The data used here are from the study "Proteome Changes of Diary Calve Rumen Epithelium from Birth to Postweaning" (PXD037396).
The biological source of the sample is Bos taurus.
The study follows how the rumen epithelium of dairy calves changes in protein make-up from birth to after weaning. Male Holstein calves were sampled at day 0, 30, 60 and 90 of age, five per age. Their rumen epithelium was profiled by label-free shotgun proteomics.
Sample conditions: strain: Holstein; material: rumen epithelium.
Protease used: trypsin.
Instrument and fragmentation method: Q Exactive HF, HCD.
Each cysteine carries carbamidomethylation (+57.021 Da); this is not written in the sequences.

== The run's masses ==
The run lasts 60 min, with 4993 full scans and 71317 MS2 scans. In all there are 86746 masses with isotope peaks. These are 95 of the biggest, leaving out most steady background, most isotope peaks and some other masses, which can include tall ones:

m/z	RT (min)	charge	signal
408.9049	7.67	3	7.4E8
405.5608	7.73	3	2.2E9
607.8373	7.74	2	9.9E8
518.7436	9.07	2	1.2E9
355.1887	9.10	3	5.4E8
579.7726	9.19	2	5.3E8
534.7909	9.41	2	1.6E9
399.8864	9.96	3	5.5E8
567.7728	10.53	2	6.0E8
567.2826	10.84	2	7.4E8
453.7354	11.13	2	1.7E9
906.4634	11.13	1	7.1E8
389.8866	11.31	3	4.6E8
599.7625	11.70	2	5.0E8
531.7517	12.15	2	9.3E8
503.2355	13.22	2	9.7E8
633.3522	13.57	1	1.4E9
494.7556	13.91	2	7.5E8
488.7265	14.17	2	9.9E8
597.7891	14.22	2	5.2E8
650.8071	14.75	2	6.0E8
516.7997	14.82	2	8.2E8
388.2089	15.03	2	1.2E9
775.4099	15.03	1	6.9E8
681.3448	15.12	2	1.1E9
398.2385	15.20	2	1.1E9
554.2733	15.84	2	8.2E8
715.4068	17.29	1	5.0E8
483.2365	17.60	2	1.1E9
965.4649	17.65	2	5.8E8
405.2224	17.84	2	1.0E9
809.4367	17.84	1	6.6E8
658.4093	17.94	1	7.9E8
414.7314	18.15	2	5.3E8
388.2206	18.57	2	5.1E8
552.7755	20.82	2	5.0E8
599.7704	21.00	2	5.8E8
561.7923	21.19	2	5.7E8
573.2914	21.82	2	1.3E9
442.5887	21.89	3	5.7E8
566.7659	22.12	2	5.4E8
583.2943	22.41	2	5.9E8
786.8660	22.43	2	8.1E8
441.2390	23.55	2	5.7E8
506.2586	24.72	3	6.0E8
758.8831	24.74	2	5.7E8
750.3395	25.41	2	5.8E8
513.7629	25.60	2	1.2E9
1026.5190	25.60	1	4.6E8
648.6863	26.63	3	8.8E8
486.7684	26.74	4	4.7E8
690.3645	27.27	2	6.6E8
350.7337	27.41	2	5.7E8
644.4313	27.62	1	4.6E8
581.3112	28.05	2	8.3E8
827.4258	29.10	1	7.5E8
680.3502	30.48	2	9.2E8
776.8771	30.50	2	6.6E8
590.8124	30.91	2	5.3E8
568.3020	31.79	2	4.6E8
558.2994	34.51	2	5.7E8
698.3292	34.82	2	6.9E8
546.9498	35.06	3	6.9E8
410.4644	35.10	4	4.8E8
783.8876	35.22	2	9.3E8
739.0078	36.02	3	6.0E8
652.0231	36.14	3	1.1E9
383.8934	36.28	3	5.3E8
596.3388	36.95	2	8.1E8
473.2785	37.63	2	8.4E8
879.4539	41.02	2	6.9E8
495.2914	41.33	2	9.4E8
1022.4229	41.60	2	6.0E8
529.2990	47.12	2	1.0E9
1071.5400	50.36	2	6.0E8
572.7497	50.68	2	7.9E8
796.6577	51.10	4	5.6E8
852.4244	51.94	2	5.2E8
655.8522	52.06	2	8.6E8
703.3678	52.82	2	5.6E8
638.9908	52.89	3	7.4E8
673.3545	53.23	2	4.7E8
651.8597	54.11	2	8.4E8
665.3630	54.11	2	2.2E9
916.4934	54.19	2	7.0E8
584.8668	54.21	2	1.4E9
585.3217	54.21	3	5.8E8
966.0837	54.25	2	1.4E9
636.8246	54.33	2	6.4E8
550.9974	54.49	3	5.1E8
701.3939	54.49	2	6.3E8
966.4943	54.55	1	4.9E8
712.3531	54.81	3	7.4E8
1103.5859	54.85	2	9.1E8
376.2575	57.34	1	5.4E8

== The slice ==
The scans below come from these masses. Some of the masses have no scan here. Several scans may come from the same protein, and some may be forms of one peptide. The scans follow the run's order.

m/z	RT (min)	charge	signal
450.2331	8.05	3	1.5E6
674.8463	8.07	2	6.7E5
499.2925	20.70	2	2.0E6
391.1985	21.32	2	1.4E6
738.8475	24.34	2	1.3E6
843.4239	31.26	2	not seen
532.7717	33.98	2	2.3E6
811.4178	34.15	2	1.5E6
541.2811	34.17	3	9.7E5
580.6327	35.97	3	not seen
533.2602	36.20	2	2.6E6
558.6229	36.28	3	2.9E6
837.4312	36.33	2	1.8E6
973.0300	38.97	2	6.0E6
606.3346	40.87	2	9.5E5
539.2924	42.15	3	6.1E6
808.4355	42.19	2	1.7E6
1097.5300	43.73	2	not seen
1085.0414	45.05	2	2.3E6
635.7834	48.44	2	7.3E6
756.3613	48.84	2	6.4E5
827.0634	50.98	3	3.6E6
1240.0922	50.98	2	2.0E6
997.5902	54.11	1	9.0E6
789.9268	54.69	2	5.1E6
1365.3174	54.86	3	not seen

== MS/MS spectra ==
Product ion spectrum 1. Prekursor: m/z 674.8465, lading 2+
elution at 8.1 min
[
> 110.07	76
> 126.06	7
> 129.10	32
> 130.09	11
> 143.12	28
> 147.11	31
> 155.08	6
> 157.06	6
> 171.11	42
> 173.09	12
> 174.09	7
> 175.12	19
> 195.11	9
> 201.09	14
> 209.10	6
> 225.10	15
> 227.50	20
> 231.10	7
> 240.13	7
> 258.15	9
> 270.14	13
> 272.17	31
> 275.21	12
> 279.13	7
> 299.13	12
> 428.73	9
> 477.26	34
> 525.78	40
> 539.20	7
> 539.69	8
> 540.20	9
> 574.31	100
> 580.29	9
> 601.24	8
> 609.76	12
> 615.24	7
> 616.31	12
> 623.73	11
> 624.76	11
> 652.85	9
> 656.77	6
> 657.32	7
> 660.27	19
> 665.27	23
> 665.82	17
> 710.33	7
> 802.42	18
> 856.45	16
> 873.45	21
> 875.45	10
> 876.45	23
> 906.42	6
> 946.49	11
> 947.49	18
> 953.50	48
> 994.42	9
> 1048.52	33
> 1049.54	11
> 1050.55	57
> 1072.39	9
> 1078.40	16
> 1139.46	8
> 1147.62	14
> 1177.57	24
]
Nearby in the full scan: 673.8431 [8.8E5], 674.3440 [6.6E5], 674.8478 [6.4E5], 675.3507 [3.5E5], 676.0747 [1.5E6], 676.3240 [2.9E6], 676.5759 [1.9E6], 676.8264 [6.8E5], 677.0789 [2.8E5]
Peak labels: 175.12 y1 +R, 272.17 y2 +P, 856.45 y7, 428.73 y7^2, 953.50 y8 +P, 477.26 y8^2, 1050.55 y9 +P, 525.78 y9^2, 1147.62 y10 +P, 574.31 y10^2, 299.13 b3 +NSP, 802.42 b8-NH3, 174.09 a2
Peptide candidates:
1. NSPPPPTKEEPR, 0.99

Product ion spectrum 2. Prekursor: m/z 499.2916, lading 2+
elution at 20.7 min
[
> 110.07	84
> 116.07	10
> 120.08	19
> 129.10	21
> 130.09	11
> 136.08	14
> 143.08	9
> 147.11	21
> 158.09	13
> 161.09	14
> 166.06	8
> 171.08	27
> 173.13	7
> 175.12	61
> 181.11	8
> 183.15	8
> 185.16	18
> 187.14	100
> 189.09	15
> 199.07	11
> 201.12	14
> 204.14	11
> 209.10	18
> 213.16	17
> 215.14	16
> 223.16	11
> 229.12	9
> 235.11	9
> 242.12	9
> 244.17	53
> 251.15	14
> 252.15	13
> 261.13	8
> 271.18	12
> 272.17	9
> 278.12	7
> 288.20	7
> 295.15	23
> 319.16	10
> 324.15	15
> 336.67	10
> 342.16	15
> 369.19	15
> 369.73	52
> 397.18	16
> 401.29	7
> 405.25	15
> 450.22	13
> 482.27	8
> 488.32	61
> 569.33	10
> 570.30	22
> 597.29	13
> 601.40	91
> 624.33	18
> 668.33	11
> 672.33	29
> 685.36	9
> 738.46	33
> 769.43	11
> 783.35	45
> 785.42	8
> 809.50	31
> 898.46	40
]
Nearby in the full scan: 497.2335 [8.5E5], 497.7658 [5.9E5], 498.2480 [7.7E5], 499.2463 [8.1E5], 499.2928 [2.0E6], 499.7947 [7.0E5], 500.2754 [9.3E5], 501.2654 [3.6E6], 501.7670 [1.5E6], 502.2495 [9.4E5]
Peak labels: 175.12 y1 +R, 288.20 y2 +I, 401.29 y3 +L, 488.32 y4 +S, 601.40 y5 +L, 738.46 y6 +H, 369.73 y6^2, 809.50 y7 +A, 405.25 y7^2, 189.09 b2 +ST, 397.18 b4 +AH, 158.09 y1-NH3, 271.18 y2-NH3, 171.08 b2-H2O, 242.12 b3-H2O, 161.09 a2, 369.19 a4, 173.13 int(LS-CO), 181.11 int(AH-CO), 201.12 int(LS), 209.10 int(AH), 223.16 int(HL-CO), 251.15 int(HL), 110.07 immonium H
Peptide candidates:
1. STAHLSLIR, 0.99

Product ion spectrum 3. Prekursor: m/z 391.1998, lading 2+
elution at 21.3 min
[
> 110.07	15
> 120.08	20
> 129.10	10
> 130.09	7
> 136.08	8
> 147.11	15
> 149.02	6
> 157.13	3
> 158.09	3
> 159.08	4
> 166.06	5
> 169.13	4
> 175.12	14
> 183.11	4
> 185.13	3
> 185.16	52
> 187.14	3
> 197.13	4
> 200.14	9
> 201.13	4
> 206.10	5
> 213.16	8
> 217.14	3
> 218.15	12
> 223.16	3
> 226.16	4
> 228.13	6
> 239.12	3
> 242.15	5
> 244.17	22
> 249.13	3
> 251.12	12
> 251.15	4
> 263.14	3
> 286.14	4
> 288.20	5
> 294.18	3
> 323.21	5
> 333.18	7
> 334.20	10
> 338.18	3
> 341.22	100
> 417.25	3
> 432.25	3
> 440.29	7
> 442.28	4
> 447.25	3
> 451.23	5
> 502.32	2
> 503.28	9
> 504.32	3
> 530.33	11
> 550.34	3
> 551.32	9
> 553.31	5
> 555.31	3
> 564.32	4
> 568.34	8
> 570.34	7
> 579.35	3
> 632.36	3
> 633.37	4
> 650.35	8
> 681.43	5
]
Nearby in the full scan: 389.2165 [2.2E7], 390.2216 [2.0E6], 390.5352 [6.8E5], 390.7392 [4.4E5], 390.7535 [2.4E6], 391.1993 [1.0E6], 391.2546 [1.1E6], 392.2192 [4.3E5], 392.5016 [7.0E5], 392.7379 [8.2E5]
Peak labels: 147.11 y1 +K, 218.15 y2 +A, 333.18 y3 +D, 432.25 y4 +V, 503.28 y5 +A, 650.35 y6 +F, 129.10 y1-H2O, 130.09 y1-NH3, 200.14 y2-H2O, 201.13 y2-NH3, 251.12 a2, 120.08 immonium F
Peptide candidates:
1. MFAVDAK, 0.99
Apparently also in the isolation window: VIQVPPK (2+, m/z 390.75): 213.16 b2, 244.17 y2, 341.22 b3, 440.29 b4, 568.34 y5, 681.43 y6

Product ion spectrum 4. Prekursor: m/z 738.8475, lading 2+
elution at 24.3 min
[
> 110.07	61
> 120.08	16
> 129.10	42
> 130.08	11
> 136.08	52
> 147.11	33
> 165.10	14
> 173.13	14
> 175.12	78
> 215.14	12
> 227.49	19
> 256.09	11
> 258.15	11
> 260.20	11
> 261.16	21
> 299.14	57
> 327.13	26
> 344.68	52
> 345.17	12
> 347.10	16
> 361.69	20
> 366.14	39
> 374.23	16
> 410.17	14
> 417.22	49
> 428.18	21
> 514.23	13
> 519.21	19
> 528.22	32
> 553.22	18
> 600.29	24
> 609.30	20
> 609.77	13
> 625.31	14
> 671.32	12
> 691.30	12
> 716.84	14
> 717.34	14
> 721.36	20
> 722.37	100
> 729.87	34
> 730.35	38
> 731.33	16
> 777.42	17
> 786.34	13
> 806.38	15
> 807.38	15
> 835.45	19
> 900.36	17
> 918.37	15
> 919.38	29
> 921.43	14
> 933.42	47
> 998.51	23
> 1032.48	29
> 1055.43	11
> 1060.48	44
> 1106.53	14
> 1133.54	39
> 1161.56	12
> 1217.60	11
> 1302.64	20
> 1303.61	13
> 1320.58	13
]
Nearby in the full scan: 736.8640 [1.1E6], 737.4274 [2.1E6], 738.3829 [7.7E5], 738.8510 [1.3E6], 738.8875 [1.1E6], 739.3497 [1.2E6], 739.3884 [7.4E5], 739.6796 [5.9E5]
Peak labels: 175.12 y1 +R, 417.22 y3 +QN, 344.68 y5^2 +RD, 327.13 b2 +YY, 428.18 b3 +T, 1060.48 b8, 671.32 y5-NH3, 786.34 y6-NH3, 933.42 y7-NH3, 1032.48 y8-NH3, 1133.54 y9-NH3, 410.17 b3-H2O, 299.14 a2, 120.08 immonium F, 136.08 immonium Y
Peptide candidates:
1. YYTVFDRDQNR, 0.99

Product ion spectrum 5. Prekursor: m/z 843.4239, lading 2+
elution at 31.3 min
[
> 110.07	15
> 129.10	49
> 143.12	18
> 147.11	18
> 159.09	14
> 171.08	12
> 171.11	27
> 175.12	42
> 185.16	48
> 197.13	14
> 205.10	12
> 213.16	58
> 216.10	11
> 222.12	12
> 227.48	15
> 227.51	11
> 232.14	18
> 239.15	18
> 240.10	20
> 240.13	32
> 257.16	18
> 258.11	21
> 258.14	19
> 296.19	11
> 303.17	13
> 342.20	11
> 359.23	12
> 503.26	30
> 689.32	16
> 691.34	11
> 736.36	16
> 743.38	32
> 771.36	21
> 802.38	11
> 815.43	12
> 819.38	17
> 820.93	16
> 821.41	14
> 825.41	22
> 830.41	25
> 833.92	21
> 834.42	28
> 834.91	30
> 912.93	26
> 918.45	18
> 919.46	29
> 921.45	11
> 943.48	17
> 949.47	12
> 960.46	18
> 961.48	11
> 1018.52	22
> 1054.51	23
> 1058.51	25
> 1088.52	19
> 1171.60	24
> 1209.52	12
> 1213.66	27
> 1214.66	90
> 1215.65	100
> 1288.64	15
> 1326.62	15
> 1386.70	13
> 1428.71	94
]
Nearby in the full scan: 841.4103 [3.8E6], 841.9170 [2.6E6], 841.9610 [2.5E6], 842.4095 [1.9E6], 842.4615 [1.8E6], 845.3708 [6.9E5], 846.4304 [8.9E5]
Peak labels: 147.11 y1 +K, 743.38 y6, 830.41 y7 +S, 1058.51 y9 +DL, 1171.60 y10 +L, 1386.70 y13 +SGA, 171.11 b2 +AV, 943.48 b10, 129.10 y1-H2O, 257.16 y2-H2O, 258.14 y2-NH3, 143.12 a2, 834.42 precursor-H2O^2, 834.91 precursor-NH3^2, 110.07 immonium H
Peptide candidates:
1. AVESGALDLSPSFHQK, 0.90

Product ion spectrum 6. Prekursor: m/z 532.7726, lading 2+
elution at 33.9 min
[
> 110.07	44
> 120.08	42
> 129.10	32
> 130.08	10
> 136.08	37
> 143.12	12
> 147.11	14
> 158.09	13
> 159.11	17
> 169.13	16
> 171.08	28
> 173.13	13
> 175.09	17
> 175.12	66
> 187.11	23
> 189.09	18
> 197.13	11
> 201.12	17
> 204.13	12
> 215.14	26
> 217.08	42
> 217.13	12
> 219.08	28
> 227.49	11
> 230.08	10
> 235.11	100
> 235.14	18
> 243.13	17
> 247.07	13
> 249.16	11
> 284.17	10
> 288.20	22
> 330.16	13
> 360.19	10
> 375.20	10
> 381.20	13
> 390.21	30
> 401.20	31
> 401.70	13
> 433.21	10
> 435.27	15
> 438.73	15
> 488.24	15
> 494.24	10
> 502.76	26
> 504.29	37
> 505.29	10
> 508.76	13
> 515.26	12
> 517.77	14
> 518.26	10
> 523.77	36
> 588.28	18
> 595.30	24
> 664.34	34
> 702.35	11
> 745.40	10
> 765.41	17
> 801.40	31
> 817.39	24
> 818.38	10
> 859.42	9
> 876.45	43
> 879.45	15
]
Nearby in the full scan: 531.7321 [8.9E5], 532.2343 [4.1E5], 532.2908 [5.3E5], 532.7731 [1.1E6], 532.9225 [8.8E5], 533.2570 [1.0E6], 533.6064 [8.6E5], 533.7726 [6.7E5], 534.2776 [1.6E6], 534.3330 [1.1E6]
Peak labels: 175.12 y1 +R, 288.20 y2 +L, 435.27 y3 +F, 595.30 y4 +C, 765.41 y6 +GI, 879.45 y7 +N, 158.09 a2, 523.77 precursor-H2O^2, 120.08 immonium F
Peptide candidates:
1. ANNGICFLR, 0.99

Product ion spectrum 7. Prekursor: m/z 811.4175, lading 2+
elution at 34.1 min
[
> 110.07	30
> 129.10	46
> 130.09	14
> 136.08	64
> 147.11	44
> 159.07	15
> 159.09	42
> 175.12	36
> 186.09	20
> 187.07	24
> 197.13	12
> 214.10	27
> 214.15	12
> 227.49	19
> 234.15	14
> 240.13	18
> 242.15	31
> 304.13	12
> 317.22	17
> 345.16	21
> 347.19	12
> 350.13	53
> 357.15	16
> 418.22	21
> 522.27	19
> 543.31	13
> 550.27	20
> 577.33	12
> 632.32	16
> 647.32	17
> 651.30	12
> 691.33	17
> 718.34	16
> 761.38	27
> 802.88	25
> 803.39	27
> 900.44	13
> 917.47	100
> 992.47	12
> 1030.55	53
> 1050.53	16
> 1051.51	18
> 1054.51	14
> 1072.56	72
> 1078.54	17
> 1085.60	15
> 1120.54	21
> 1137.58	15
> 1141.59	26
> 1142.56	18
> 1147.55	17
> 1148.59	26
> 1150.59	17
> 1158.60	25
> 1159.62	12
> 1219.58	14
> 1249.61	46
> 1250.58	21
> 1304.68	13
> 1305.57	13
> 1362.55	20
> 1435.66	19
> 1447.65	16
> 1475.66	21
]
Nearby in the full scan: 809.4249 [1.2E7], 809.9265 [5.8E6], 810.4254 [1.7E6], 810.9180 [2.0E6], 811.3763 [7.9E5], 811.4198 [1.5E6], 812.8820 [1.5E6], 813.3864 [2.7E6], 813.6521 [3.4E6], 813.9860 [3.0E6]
Peak labels: 147.11 y1 +K, 347.19 y3 +AE, 418.22 y4 +A, 647.32 y6 +TQ, 917.47 y9 +GVN, 1030.55 y10 +I, 1158.60 y11 +Q, 187.07 b2 +EG, 350.13 b3 +Y, 761.38 b7, 129.10 y1-H2O, 130.09 y1-NH3, 900.44 y9-NH3, 1141.59 y11-NH3, 159.07 a2, 136.08 immonium Y
Peptide candidates:
1. EGYLQIGVNTQAAEK isolated at M+1, 0.90

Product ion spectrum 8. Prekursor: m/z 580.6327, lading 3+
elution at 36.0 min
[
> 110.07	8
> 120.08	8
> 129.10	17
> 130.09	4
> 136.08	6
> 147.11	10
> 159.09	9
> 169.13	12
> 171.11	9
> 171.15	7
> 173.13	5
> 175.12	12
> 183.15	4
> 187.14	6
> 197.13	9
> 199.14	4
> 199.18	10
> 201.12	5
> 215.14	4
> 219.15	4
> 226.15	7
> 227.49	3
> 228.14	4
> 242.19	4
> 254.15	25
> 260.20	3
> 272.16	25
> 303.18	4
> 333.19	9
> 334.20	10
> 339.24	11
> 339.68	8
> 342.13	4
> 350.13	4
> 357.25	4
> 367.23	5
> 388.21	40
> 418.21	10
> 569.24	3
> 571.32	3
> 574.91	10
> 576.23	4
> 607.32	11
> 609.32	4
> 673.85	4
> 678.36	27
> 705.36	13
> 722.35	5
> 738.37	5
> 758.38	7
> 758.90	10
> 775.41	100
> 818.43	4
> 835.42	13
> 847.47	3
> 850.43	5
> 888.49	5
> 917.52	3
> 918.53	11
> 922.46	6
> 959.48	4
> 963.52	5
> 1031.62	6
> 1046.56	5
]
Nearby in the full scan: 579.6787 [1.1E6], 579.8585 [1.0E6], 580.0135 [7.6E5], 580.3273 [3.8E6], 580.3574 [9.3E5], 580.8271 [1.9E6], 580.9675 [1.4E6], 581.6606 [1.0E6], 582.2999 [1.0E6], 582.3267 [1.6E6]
Peak labels: 147.11 y1 +K, 260.20 y2 +L, 609.32 y5 +DYA, 738.37 y6 +E, 835.42 y7 +P, 418.21 y7^2, 922.46 y8 +S, 171.11 b2 +LG, 228.14 b3 +G, 705.36 b7, 818.43 b8 +L, 129.10 y1-H2O, 130.09 y1-NH3, 242.19 y2-H2O, 136.08 immonium Y
Peptide candidates:
1. LGGKDYALSPEDYALK, 0.99

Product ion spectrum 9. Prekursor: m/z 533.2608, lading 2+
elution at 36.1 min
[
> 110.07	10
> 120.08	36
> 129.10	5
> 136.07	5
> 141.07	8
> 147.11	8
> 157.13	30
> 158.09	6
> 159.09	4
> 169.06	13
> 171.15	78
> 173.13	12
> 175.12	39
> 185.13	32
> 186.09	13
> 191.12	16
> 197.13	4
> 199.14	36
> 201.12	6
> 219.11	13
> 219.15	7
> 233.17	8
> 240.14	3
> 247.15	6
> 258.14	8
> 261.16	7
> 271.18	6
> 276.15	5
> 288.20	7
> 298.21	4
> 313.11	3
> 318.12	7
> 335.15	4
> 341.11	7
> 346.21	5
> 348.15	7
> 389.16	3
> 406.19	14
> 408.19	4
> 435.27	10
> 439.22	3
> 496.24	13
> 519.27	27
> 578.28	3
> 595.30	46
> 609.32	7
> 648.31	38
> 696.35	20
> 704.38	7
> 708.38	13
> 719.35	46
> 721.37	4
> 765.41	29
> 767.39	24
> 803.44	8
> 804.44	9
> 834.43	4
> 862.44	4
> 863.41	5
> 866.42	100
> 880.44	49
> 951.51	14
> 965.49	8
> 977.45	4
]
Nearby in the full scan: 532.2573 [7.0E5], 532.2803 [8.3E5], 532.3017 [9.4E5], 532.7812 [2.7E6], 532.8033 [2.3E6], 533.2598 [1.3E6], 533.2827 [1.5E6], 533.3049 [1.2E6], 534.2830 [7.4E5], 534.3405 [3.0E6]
Relative to scan 6, the neutral mass is about 0.98 Da heavier. Recurring here: scan 6's y1, y2, y3, y4 and y6.
Peak labels: 175.12 y1 +R, 288.20 y2 +L, 435.27 y3 +F, 595.30 y4 +C, 708.38 y5 +I, 765.41 y6 +G, 186.09 b2 +AN, 271.18 y2-NH3, 578.28 y4-NH3, 863.41 y7-NH3, 977.45 y8-NH3, 169.06 b2-NH3, 341.11 b4-NH3, 158.09 a2, 120.08 immonium F
Peptide candidates:
1. ANN(+0.98)GICFLR, 0.99

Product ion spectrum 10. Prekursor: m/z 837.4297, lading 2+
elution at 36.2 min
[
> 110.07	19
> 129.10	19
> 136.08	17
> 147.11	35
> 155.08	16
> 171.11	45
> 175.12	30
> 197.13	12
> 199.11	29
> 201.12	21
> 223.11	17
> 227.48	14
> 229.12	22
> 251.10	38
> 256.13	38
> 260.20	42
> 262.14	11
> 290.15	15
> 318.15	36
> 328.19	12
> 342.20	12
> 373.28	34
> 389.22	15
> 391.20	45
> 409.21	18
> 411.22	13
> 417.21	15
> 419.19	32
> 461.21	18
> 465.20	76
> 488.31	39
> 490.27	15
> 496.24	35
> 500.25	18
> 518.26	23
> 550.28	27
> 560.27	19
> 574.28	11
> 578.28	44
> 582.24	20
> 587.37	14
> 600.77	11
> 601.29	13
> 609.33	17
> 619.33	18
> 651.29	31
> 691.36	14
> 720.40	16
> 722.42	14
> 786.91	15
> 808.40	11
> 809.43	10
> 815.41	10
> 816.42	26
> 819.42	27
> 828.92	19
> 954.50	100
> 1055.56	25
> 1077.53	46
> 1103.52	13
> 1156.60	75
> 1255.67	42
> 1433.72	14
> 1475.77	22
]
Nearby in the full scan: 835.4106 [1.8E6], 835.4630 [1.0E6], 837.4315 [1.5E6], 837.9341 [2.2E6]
Peak labels: 147.11 y1 +K, 260.20 y2 +L, 373.28 y3 +L, 488.31 y4 +D, 720.40 y6 +TM, 954.50 y8 +PH, 1055.56 y9 +T, 1156.60 y10 +T, 1255.67 y11 +V, 1475.77 y13 +GY, 786.91 y14^2 +P, 199.11 b2 +TP, 256.13 b3 +G, 419.19 b4 +Y, 518.26 b5 +V, 651.29 b12^2, 129.10 y1-H2O, 619.33 y11-H2O^2, 500.25 b5-H2O, 601.29 b6-H2O, 171.11 a2, 391.20 a4, 490.27 a5, 828.92 precursor-NH3^2, 155.08 int(PG), 201.12 int(VT), 229.12 int(DL), 318.15 int(PGY), 417.21 int(PGYV), 461.21 int(TMDL), 110.07 immonium H, 136.08 immonium Y
Peptide candidates:
1. TPGYVTTPHTMDLLK, 0.99

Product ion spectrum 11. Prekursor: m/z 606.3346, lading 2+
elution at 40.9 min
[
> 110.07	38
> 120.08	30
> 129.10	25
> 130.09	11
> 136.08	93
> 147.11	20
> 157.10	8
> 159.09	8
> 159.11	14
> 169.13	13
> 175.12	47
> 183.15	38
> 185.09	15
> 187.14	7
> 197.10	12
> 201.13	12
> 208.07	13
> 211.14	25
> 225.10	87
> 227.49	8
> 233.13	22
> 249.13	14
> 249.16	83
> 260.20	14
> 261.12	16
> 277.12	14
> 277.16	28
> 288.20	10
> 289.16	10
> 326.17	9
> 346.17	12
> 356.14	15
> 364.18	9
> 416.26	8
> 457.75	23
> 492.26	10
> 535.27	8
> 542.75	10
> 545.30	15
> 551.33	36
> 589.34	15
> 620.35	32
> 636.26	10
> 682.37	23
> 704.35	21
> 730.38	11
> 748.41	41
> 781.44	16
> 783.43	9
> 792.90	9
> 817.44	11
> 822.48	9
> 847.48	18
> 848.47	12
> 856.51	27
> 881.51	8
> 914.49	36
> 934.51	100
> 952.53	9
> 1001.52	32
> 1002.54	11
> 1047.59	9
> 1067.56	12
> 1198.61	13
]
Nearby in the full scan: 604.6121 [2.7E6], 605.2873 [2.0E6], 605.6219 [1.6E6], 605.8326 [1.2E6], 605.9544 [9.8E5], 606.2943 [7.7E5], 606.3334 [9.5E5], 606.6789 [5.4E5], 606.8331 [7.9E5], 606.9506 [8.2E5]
Peak labels: 175.12 y1 +R, 589.34 y5, 704.35 y6 +D, 817.44 y7 +L, 914.49 y8 +P, 457.75 y8^2, 1001.52 y9 +S, 211.14 b2 +LP, 492.26 y9-H2O^2, 183.15 a2
Peptide candidates:
1. LPSPLDITAER, 0.95

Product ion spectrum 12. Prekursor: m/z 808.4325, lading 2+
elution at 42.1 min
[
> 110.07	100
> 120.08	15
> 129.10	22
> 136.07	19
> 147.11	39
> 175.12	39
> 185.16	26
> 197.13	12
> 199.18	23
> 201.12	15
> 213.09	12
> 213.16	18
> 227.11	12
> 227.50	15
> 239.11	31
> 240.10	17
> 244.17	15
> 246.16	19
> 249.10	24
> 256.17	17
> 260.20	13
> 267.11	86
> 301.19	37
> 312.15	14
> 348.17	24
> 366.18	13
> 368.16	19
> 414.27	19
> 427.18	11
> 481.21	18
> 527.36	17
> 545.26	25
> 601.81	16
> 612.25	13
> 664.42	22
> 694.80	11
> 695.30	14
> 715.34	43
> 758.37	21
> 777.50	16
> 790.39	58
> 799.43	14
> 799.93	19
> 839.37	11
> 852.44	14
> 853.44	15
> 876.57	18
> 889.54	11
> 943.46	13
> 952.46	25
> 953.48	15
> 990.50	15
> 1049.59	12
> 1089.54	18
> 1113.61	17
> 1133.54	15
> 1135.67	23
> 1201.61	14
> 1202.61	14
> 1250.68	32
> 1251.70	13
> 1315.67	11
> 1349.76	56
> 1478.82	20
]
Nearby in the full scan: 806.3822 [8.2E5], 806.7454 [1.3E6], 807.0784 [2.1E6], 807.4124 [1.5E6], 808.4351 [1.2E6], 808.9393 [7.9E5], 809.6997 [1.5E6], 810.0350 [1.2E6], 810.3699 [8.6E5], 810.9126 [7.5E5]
Peak labels: 147.11 y1 +K, 244.17 y2 +P, 301.19 y3 +G, 414.27 y4 +L, 527.36 y5 +L, 664.42 y6 +H, 777.50 y7 +L, 876.57 y8 +V, 1135.67 y10 +MQ, 1250.68 y11 +D, 1349.76 y12 +V, 1478.82 y13 +E, 267.11 b2 +HE, 366.18 b3 +V, 481.21 b4 +D, 612.25 b5 +M, 839.37 b7 +QV, 952.46 b8 +L, 545.26 b9^2 +H, 1202.61 b10 +L, 601.81 b10^2, 1315.67 b11 +L, 129.10 y1-H2O, 249.10 b2-H2O, 348.17 b3-H2O, 239.11 a2, 799.43 precursor-H2O^2, 799.93 precursor-NH3^2, 185.16 int(VL-CO), 213.16 int(VL), 110.07 immonium H
Peptide candidates:
1. HEVDMQVLHLLGPK, 0.99

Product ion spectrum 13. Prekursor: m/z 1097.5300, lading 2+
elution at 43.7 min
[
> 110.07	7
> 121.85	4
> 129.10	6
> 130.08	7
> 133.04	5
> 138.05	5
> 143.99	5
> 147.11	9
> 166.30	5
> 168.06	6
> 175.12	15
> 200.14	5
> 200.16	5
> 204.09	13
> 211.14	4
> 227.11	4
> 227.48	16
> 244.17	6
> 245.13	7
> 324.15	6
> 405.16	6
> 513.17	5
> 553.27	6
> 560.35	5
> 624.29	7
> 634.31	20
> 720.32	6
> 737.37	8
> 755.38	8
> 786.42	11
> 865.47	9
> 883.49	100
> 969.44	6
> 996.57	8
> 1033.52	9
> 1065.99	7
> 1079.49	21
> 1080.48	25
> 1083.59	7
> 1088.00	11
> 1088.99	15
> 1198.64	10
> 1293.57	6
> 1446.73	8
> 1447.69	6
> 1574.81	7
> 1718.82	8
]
Peak labels: 147.11 y1 +K, 560.35 y5, 786.42 y7 +PE, 883.49 y8 +P, 996.57 y9 +L, 1083.59 y10 +S, 1198.64 y11 +D, 1446.73 y13 +TF, 1574.81 y14 +Q, 245.13 b2 +LM, 405.16 b3 +C, 129.10 y1-H2O, 130.08 y1-NH3, 865.47 y8-H2O, 1293.57 b12-H2O, 211.14 int(LP), 624.29 int(PPETQA), 133.04 immonium C(cam)
Peptide candidates:
1. LMCAGSQTFDSLPPETQALK, 0.99

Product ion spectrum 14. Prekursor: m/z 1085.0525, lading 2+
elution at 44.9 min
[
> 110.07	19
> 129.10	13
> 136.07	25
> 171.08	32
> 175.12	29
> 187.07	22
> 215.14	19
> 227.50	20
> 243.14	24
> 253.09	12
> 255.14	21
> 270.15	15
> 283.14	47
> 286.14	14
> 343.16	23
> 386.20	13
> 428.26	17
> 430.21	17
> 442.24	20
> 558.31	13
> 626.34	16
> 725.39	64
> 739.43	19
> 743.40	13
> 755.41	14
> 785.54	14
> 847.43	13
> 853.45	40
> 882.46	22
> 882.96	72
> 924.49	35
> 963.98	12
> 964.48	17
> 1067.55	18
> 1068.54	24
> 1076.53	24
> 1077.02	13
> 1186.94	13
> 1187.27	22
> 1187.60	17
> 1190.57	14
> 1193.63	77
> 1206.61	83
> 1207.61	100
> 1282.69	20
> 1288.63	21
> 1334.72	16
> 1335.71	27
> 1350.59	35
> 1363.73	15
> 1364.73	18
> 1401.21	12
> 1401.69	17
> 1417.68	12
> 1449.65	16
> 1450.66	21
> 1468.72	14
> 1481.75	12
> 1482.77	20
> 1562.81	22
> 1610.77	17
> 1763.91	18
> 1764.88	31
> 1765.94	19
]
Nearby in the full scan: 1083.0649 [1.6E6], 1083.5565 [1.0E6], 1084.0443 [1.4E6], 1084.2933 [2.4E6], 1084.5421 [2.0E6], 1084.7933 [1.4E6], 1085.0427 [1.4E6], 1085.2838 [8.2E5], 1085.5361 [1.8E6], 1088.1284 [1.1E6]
Peak labels: 175.12 y1 +R, 1206.61 y9, 1334.72 y10 +K, 1481.75 y11 +F, 1763.91 y14 +PGQ, 882.46 y14^2, 963.98 y15^2 +Y, 243.14 b2 +EL, 1417.68 b12-NH3, 215.14 a2, 1076.53 precursor-NH3^2, 283.14 int(PGQ), 430.21 int(PGQF), 558.31 int(PGQFK), 110.07 immonium H, 136.07 immonium Y, 964.48 y15^2+i, 1207.61 y9+i, 1335.71 y10+i
Peptide candidates:
1. ELYPGQFKPTICHYFIR, 0.90

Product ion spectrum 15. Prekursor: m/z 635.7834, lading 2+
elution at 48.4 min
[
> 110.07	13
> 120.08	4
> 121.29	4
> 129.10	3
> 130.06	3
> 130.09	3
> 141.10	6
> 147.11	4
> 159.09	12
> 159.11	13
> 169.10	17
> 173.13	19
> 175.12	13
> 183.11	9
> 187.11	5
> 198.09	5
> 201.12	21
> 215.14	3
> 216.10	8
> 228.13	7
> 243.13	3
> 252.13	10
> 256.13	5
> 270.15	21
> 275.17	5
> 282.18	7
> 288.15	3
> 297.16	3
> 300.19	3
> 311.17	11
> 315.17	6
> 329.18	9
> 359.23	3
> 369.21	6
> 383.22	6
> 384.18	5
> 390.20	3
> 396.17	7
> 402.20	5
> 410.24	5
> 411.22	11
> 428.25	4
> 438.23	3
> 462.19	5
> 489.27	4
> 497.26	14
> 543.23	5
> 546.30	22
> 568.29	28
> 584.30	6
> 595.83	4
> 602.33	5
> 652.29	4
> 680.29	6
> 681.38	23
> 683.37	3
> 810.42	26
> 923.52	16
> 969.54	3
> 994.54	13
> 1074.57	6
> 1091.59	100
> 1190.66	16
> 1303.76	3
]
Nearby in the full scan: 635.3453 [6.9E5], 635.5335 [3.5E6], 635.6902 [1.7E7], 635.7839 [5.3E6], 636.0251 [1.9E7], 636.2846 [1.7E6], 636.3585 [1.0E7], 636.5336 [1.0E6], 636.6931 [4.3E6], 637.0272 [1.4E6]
Peak labels: nothing assigned
Peptide candidates: none found
Several fragments fit a peptide of similar m/z: ISSVQSIVPALEIANAHR (3+, m/z 635.69): 175.12 y1, 201.12 b2, 288.15 b3, 497.26 y4, 568.29 y5, 681.38 y6, 810.42 y7, 994.54 y9, 1091.59 y10, 1190.66 y11

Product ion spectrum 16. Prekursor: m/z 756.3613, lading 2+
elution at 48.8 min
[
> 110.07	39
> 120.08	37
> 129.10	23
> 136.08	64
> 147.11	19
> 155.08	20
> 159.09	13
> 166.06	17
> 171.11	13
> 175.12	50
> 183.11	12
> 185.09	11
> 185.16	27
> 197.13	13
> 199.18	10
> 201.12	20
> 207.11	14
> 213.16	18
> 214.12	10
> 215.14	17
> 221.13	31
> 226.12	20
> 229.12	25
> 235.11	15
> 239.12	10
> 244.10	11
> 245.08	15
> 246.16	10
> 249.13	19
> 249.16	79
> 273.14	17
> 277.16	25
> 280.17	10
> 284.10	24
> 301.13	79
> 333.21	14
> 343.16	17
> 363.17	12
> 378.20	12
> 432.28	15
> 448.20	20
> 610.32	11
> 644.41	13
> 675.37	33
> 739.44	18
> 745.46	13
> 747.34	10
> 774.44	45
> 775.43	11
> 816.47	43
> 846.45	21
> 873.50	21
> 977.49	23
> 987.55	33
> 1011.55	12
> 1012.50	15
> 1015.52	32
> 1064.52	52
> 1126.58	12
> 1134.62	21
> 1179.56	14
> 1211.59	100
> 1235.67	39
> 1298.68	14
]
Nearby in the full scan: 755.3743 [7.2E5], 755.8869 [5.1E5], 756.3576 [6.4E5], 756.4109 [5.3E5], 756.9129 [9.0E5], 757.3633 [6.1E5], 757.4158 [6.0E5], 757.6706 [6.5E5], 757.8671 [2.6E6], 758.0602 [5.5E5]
Peak labels: 175.12 y1 +R, 246.16 y2 +A, 846.45 y8, 977.49 y9 +M, 1064.52 y10 +S, 1211.59 y11 +F, 301.13 b2 +YH, 448.20 b3 +F, 273.14 a2, 110.07 immonium H, 120.08 immonium F, 136.08 immonium Y
Peptide candidates:
1. YHFSMGLLMGEAR, 0.99

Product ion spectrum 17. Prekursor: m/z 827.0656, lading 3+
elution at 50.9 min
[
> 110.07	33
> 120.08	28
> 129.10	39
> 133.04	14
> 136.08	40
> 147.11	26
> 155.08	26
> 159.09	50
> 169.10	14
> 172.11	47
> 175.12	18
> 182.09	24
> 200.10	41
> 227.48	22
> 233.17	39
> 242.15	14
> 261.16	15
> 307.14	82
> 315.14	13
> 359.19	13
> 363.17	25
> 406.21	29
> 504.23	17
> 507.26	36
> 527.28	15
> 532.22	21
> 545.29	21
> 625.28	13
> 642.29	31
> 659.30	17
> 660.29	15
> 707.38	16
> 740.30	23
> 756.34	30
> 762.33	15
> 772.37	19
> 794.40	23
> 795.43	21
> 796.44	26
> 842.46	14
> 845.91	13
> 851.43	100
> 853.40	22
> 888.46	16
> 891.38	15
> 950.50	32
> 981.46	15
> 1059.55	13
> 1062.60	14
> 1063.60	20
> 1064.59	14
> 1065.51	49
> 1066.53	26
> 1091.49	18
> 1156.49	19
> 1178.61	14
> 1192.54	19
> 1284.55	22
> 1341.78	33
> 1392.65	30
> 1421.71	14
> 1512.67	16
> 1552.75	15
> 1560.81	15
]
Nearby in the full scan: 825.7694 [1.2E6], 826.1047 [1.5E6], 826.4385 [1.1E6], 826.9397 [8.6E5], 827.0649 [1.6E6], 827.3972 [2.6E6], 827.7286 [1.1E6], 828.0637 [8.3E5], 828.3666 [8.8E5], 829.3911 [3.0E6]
Peak labels: 147.11 y1 +K, 307.14 y2 +C, 406.21 y3 +V, 507.26 y4 +T, 707.38 y6 +SL, 794.40 y7 +S, 851.43 y8 +G, 950.50 y9 +V, 1065.51 y10 +D, 1178.61 y11 +L, 1421.71 y13 +DQ, 1552.75 y14 +M, 200.10 b2 +QA, 363.17 b3 +Y, 129.10 y1-H2O, 182.09 b2-H2O, 532.22 b4-NH3, 659.30 b5-H2O, 772.37 b6-H2O, 1156.49 b9-NH3, 1284.55 b10-NH3, 642.29 b10-H2O^2, 756.34 b12-H2O^2, 172.11 a2, 242.15 int(QI), 315.14 int(WQ), 110.07 immonium H, 133.04 immonium C(cam), 136.08 immonium Y, 159.09 immonium W
Peptide candidates:
1. QAYWQIHMDQLDVGSSLTVCK, 0.99

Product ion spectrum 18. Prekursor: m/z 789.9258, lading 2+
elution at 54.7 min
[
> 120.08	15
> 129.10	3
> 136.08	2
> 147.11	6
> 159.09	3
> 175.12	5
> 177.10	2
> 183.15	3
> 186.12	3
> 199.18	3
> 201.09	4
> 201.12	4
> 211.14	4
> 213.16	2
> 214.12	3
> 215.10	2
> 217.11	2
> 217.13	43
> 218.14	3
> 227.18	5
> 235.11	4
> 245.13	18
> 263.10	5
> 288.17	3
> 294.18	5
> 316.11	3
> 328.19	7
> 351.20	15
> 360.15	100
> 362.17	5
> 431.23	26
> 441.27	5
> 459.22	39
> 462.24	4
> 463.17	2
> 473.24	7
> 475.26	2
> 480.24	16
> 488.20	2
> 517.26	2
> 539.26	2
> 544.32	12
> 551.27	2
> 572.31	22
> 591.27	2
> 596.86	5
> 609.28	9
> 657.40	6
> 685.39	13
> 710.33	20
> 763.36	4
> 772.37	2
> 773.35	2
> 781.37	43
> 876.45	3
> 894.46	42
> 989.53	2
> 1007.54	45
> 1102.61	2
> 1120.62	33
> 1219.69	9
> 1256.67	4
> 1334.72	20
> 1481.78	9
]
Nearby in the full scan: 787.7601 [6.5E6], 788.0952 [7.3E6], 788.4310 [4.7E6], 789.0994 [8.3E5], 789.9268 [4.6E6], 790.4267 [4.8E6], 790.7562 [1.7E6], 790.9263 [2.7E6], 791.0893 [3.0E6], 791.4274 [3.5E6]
Peak labels: 147.11 y1 +K, 539.26 y4 +FMN, 710.33 y6 +GN, 894.46 y8 +AI, 1007.54 y9 +L, 1334.72 y12 +EVV, 245.13 b2 +ML, 473.24 b4 +EV, 572.31 b5 +V, 685.39 b6 +L, 129.10 y1-H2O, 217.13 a2, 544.32 a5, 657.40 a6, 328.19 int(EVV), 441.27 int(LEVV), 120.08 immonium F
Peptide candidates:
1. MLEVVLAIGNFMNK, 0.70
2. MLEVVLIAGNFMNK, 0.25
These differ by one swap of neighbours.

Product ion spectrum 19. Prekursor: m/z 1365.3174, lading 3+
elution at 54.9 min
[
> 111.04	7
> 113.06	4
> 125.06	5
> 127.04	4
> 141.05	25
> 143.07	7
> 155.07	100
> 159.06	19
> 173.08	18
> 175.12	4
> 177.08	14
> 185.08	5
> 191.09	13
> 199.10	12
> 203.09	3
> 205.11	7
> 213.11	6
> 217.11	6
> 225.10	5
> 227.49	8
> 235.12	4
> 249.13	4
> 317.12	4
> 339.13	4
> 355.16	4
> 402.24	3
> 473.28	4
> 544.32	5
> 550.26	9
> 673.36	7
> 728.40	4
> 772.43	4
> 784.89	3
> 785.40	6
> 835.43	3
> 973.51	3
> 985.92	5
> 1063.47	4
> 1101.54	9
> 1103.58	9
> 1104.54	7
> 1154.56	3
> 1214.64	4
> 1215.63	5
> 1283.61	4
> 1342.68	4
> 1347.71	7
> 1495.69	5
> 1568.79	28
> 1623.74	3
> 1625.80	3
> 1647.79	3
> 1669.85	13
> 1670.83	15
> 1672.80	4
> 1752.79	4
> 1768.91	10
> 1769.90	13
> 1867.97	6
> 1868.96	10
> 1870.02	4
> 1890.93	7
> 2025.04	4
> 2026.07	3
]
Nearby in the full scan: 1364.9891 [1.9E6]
Peak labels: 175.12 y1 +R, 402.24 y3 +IN, 473.28 y4 +A, 544.32 y5 +A, 673.36 y6 +E, 772.43 y7 +V, 1101.54 y10 +EEA, 1214.64 y11 +I, 1342.68 y12 +Q, 1568.79 y14 +PE, 784.89 y14^2, 1669.85 y15 +T, 835.43 y15^2, 1768.91 y16 +V, 1867.97 y17 +V, 225.10 b2 +SH, 550.26 b5 +PLD, 1104.54 b10, 1495.69 b13 +DFE, 1623.74 b14 +Q, 1752.79 b15 +E, 1063.47 b19^2, 355.16 int(PEQ), 1769.90 y16+i, 1868.96 y17+i
Peptide candidates:
1. SHPLDPINTEDFEQECGVGVVVTPEQIEEAVEAAINR isolated at M+2, 0.95

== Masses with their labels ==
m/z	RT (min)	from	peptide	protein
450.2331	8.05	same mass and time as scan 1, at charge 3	NSPPPPTKEEPR	SIRT2
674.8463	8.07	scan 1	NSPPPPTKEEPR	SIRT2
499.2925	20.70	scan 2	STAHLSLIR	SRP72
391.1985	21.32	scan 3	MFAVDAK	EFL1
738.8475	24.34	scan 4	YYTVFDRDQNR	CTSD
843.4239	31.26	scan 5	AVESGALDLSPSFHQK	VARS2
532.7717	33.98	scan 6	ANNGICFLR	QARS1
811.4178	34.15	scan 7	EGYLQIGVNTQAAEK isolated at M+1	BREH1
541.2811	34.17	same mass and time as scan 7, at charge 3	EGYLQIGVNTQAAEK isolated at M+1	BREH1
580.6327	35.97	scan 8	LGGKDYALSPEDYALK	CTSD
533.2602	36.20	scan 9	ANN(+0.98)GICFLR	QARS1
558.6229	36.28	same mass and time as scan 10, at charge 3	TPGYVTTPHTMDLLK	QARS1
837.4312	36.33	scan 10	TPGYVTTPHTMDLLK	QARS1
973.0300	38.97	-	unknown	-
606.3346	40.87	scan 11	LPSPLDITAER	EFL1
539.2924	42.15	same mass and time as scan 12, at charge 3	HEVDMQVLHLLGPK	QARS1
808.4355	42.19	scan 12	HEVDMQVLHLLGPK	QARS1
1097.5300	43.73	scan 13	LMCAGSQTFDSLPPETQALK	EFL1
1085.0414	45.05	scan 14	ELYPGQFKPTICHYFIR	SIRT2
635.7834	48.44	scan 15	unknown	-
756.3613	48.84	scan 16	YHFSMGLLMGEAR	QARS1
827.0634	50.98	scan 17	QAYWQIHMDQLDVGSSLTVCK	CTSD
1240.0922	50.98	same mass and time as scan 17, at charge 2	QAYWQIHMDQLDVGSSLTVCK	CTSD
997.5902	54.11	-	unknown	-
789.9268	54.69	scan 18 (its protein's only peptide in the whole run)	MLEVVLAIGNFMNK (uncertain)	DAAM2, if the peptide is right (rests on one peptide)
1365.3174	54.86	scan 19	SHPLDPINTEDFEQECGVGVVVTPEQIEEAVEAAINR isolated at M+2	QARS1

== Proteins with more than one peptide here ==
- Scans 1 and 14: 2 peptides of NAD-dependent protein deacetylase sirtuin-2 (SIRT2, F6QK60). These scans cover residues 204-220 and 438-449 of its 457 residues.
- Scans 3, 11 and 13: 3 peptides of Elongation factor-like GTPase 1 (EFL1, A0AAA9TE99). These scans cover residues 363-373, 377-396 and 417-423 of its 1129 residues.
- Scans 4, 8 and 17: 3 peptides of Cathepsin D (CTSD, P80209). These scans cover residues 245-265, 320-335 and 371-381 of its 390 residues.
- Scans 6, 9, 10, 12, 16 and 19: 5 peptides of Glutamine--tRNA ligase (QARS1, Q3MHH4). These scans cover residues 96-132, 142-154, 167-180, 240-254 and 293-301 of its 775 residues.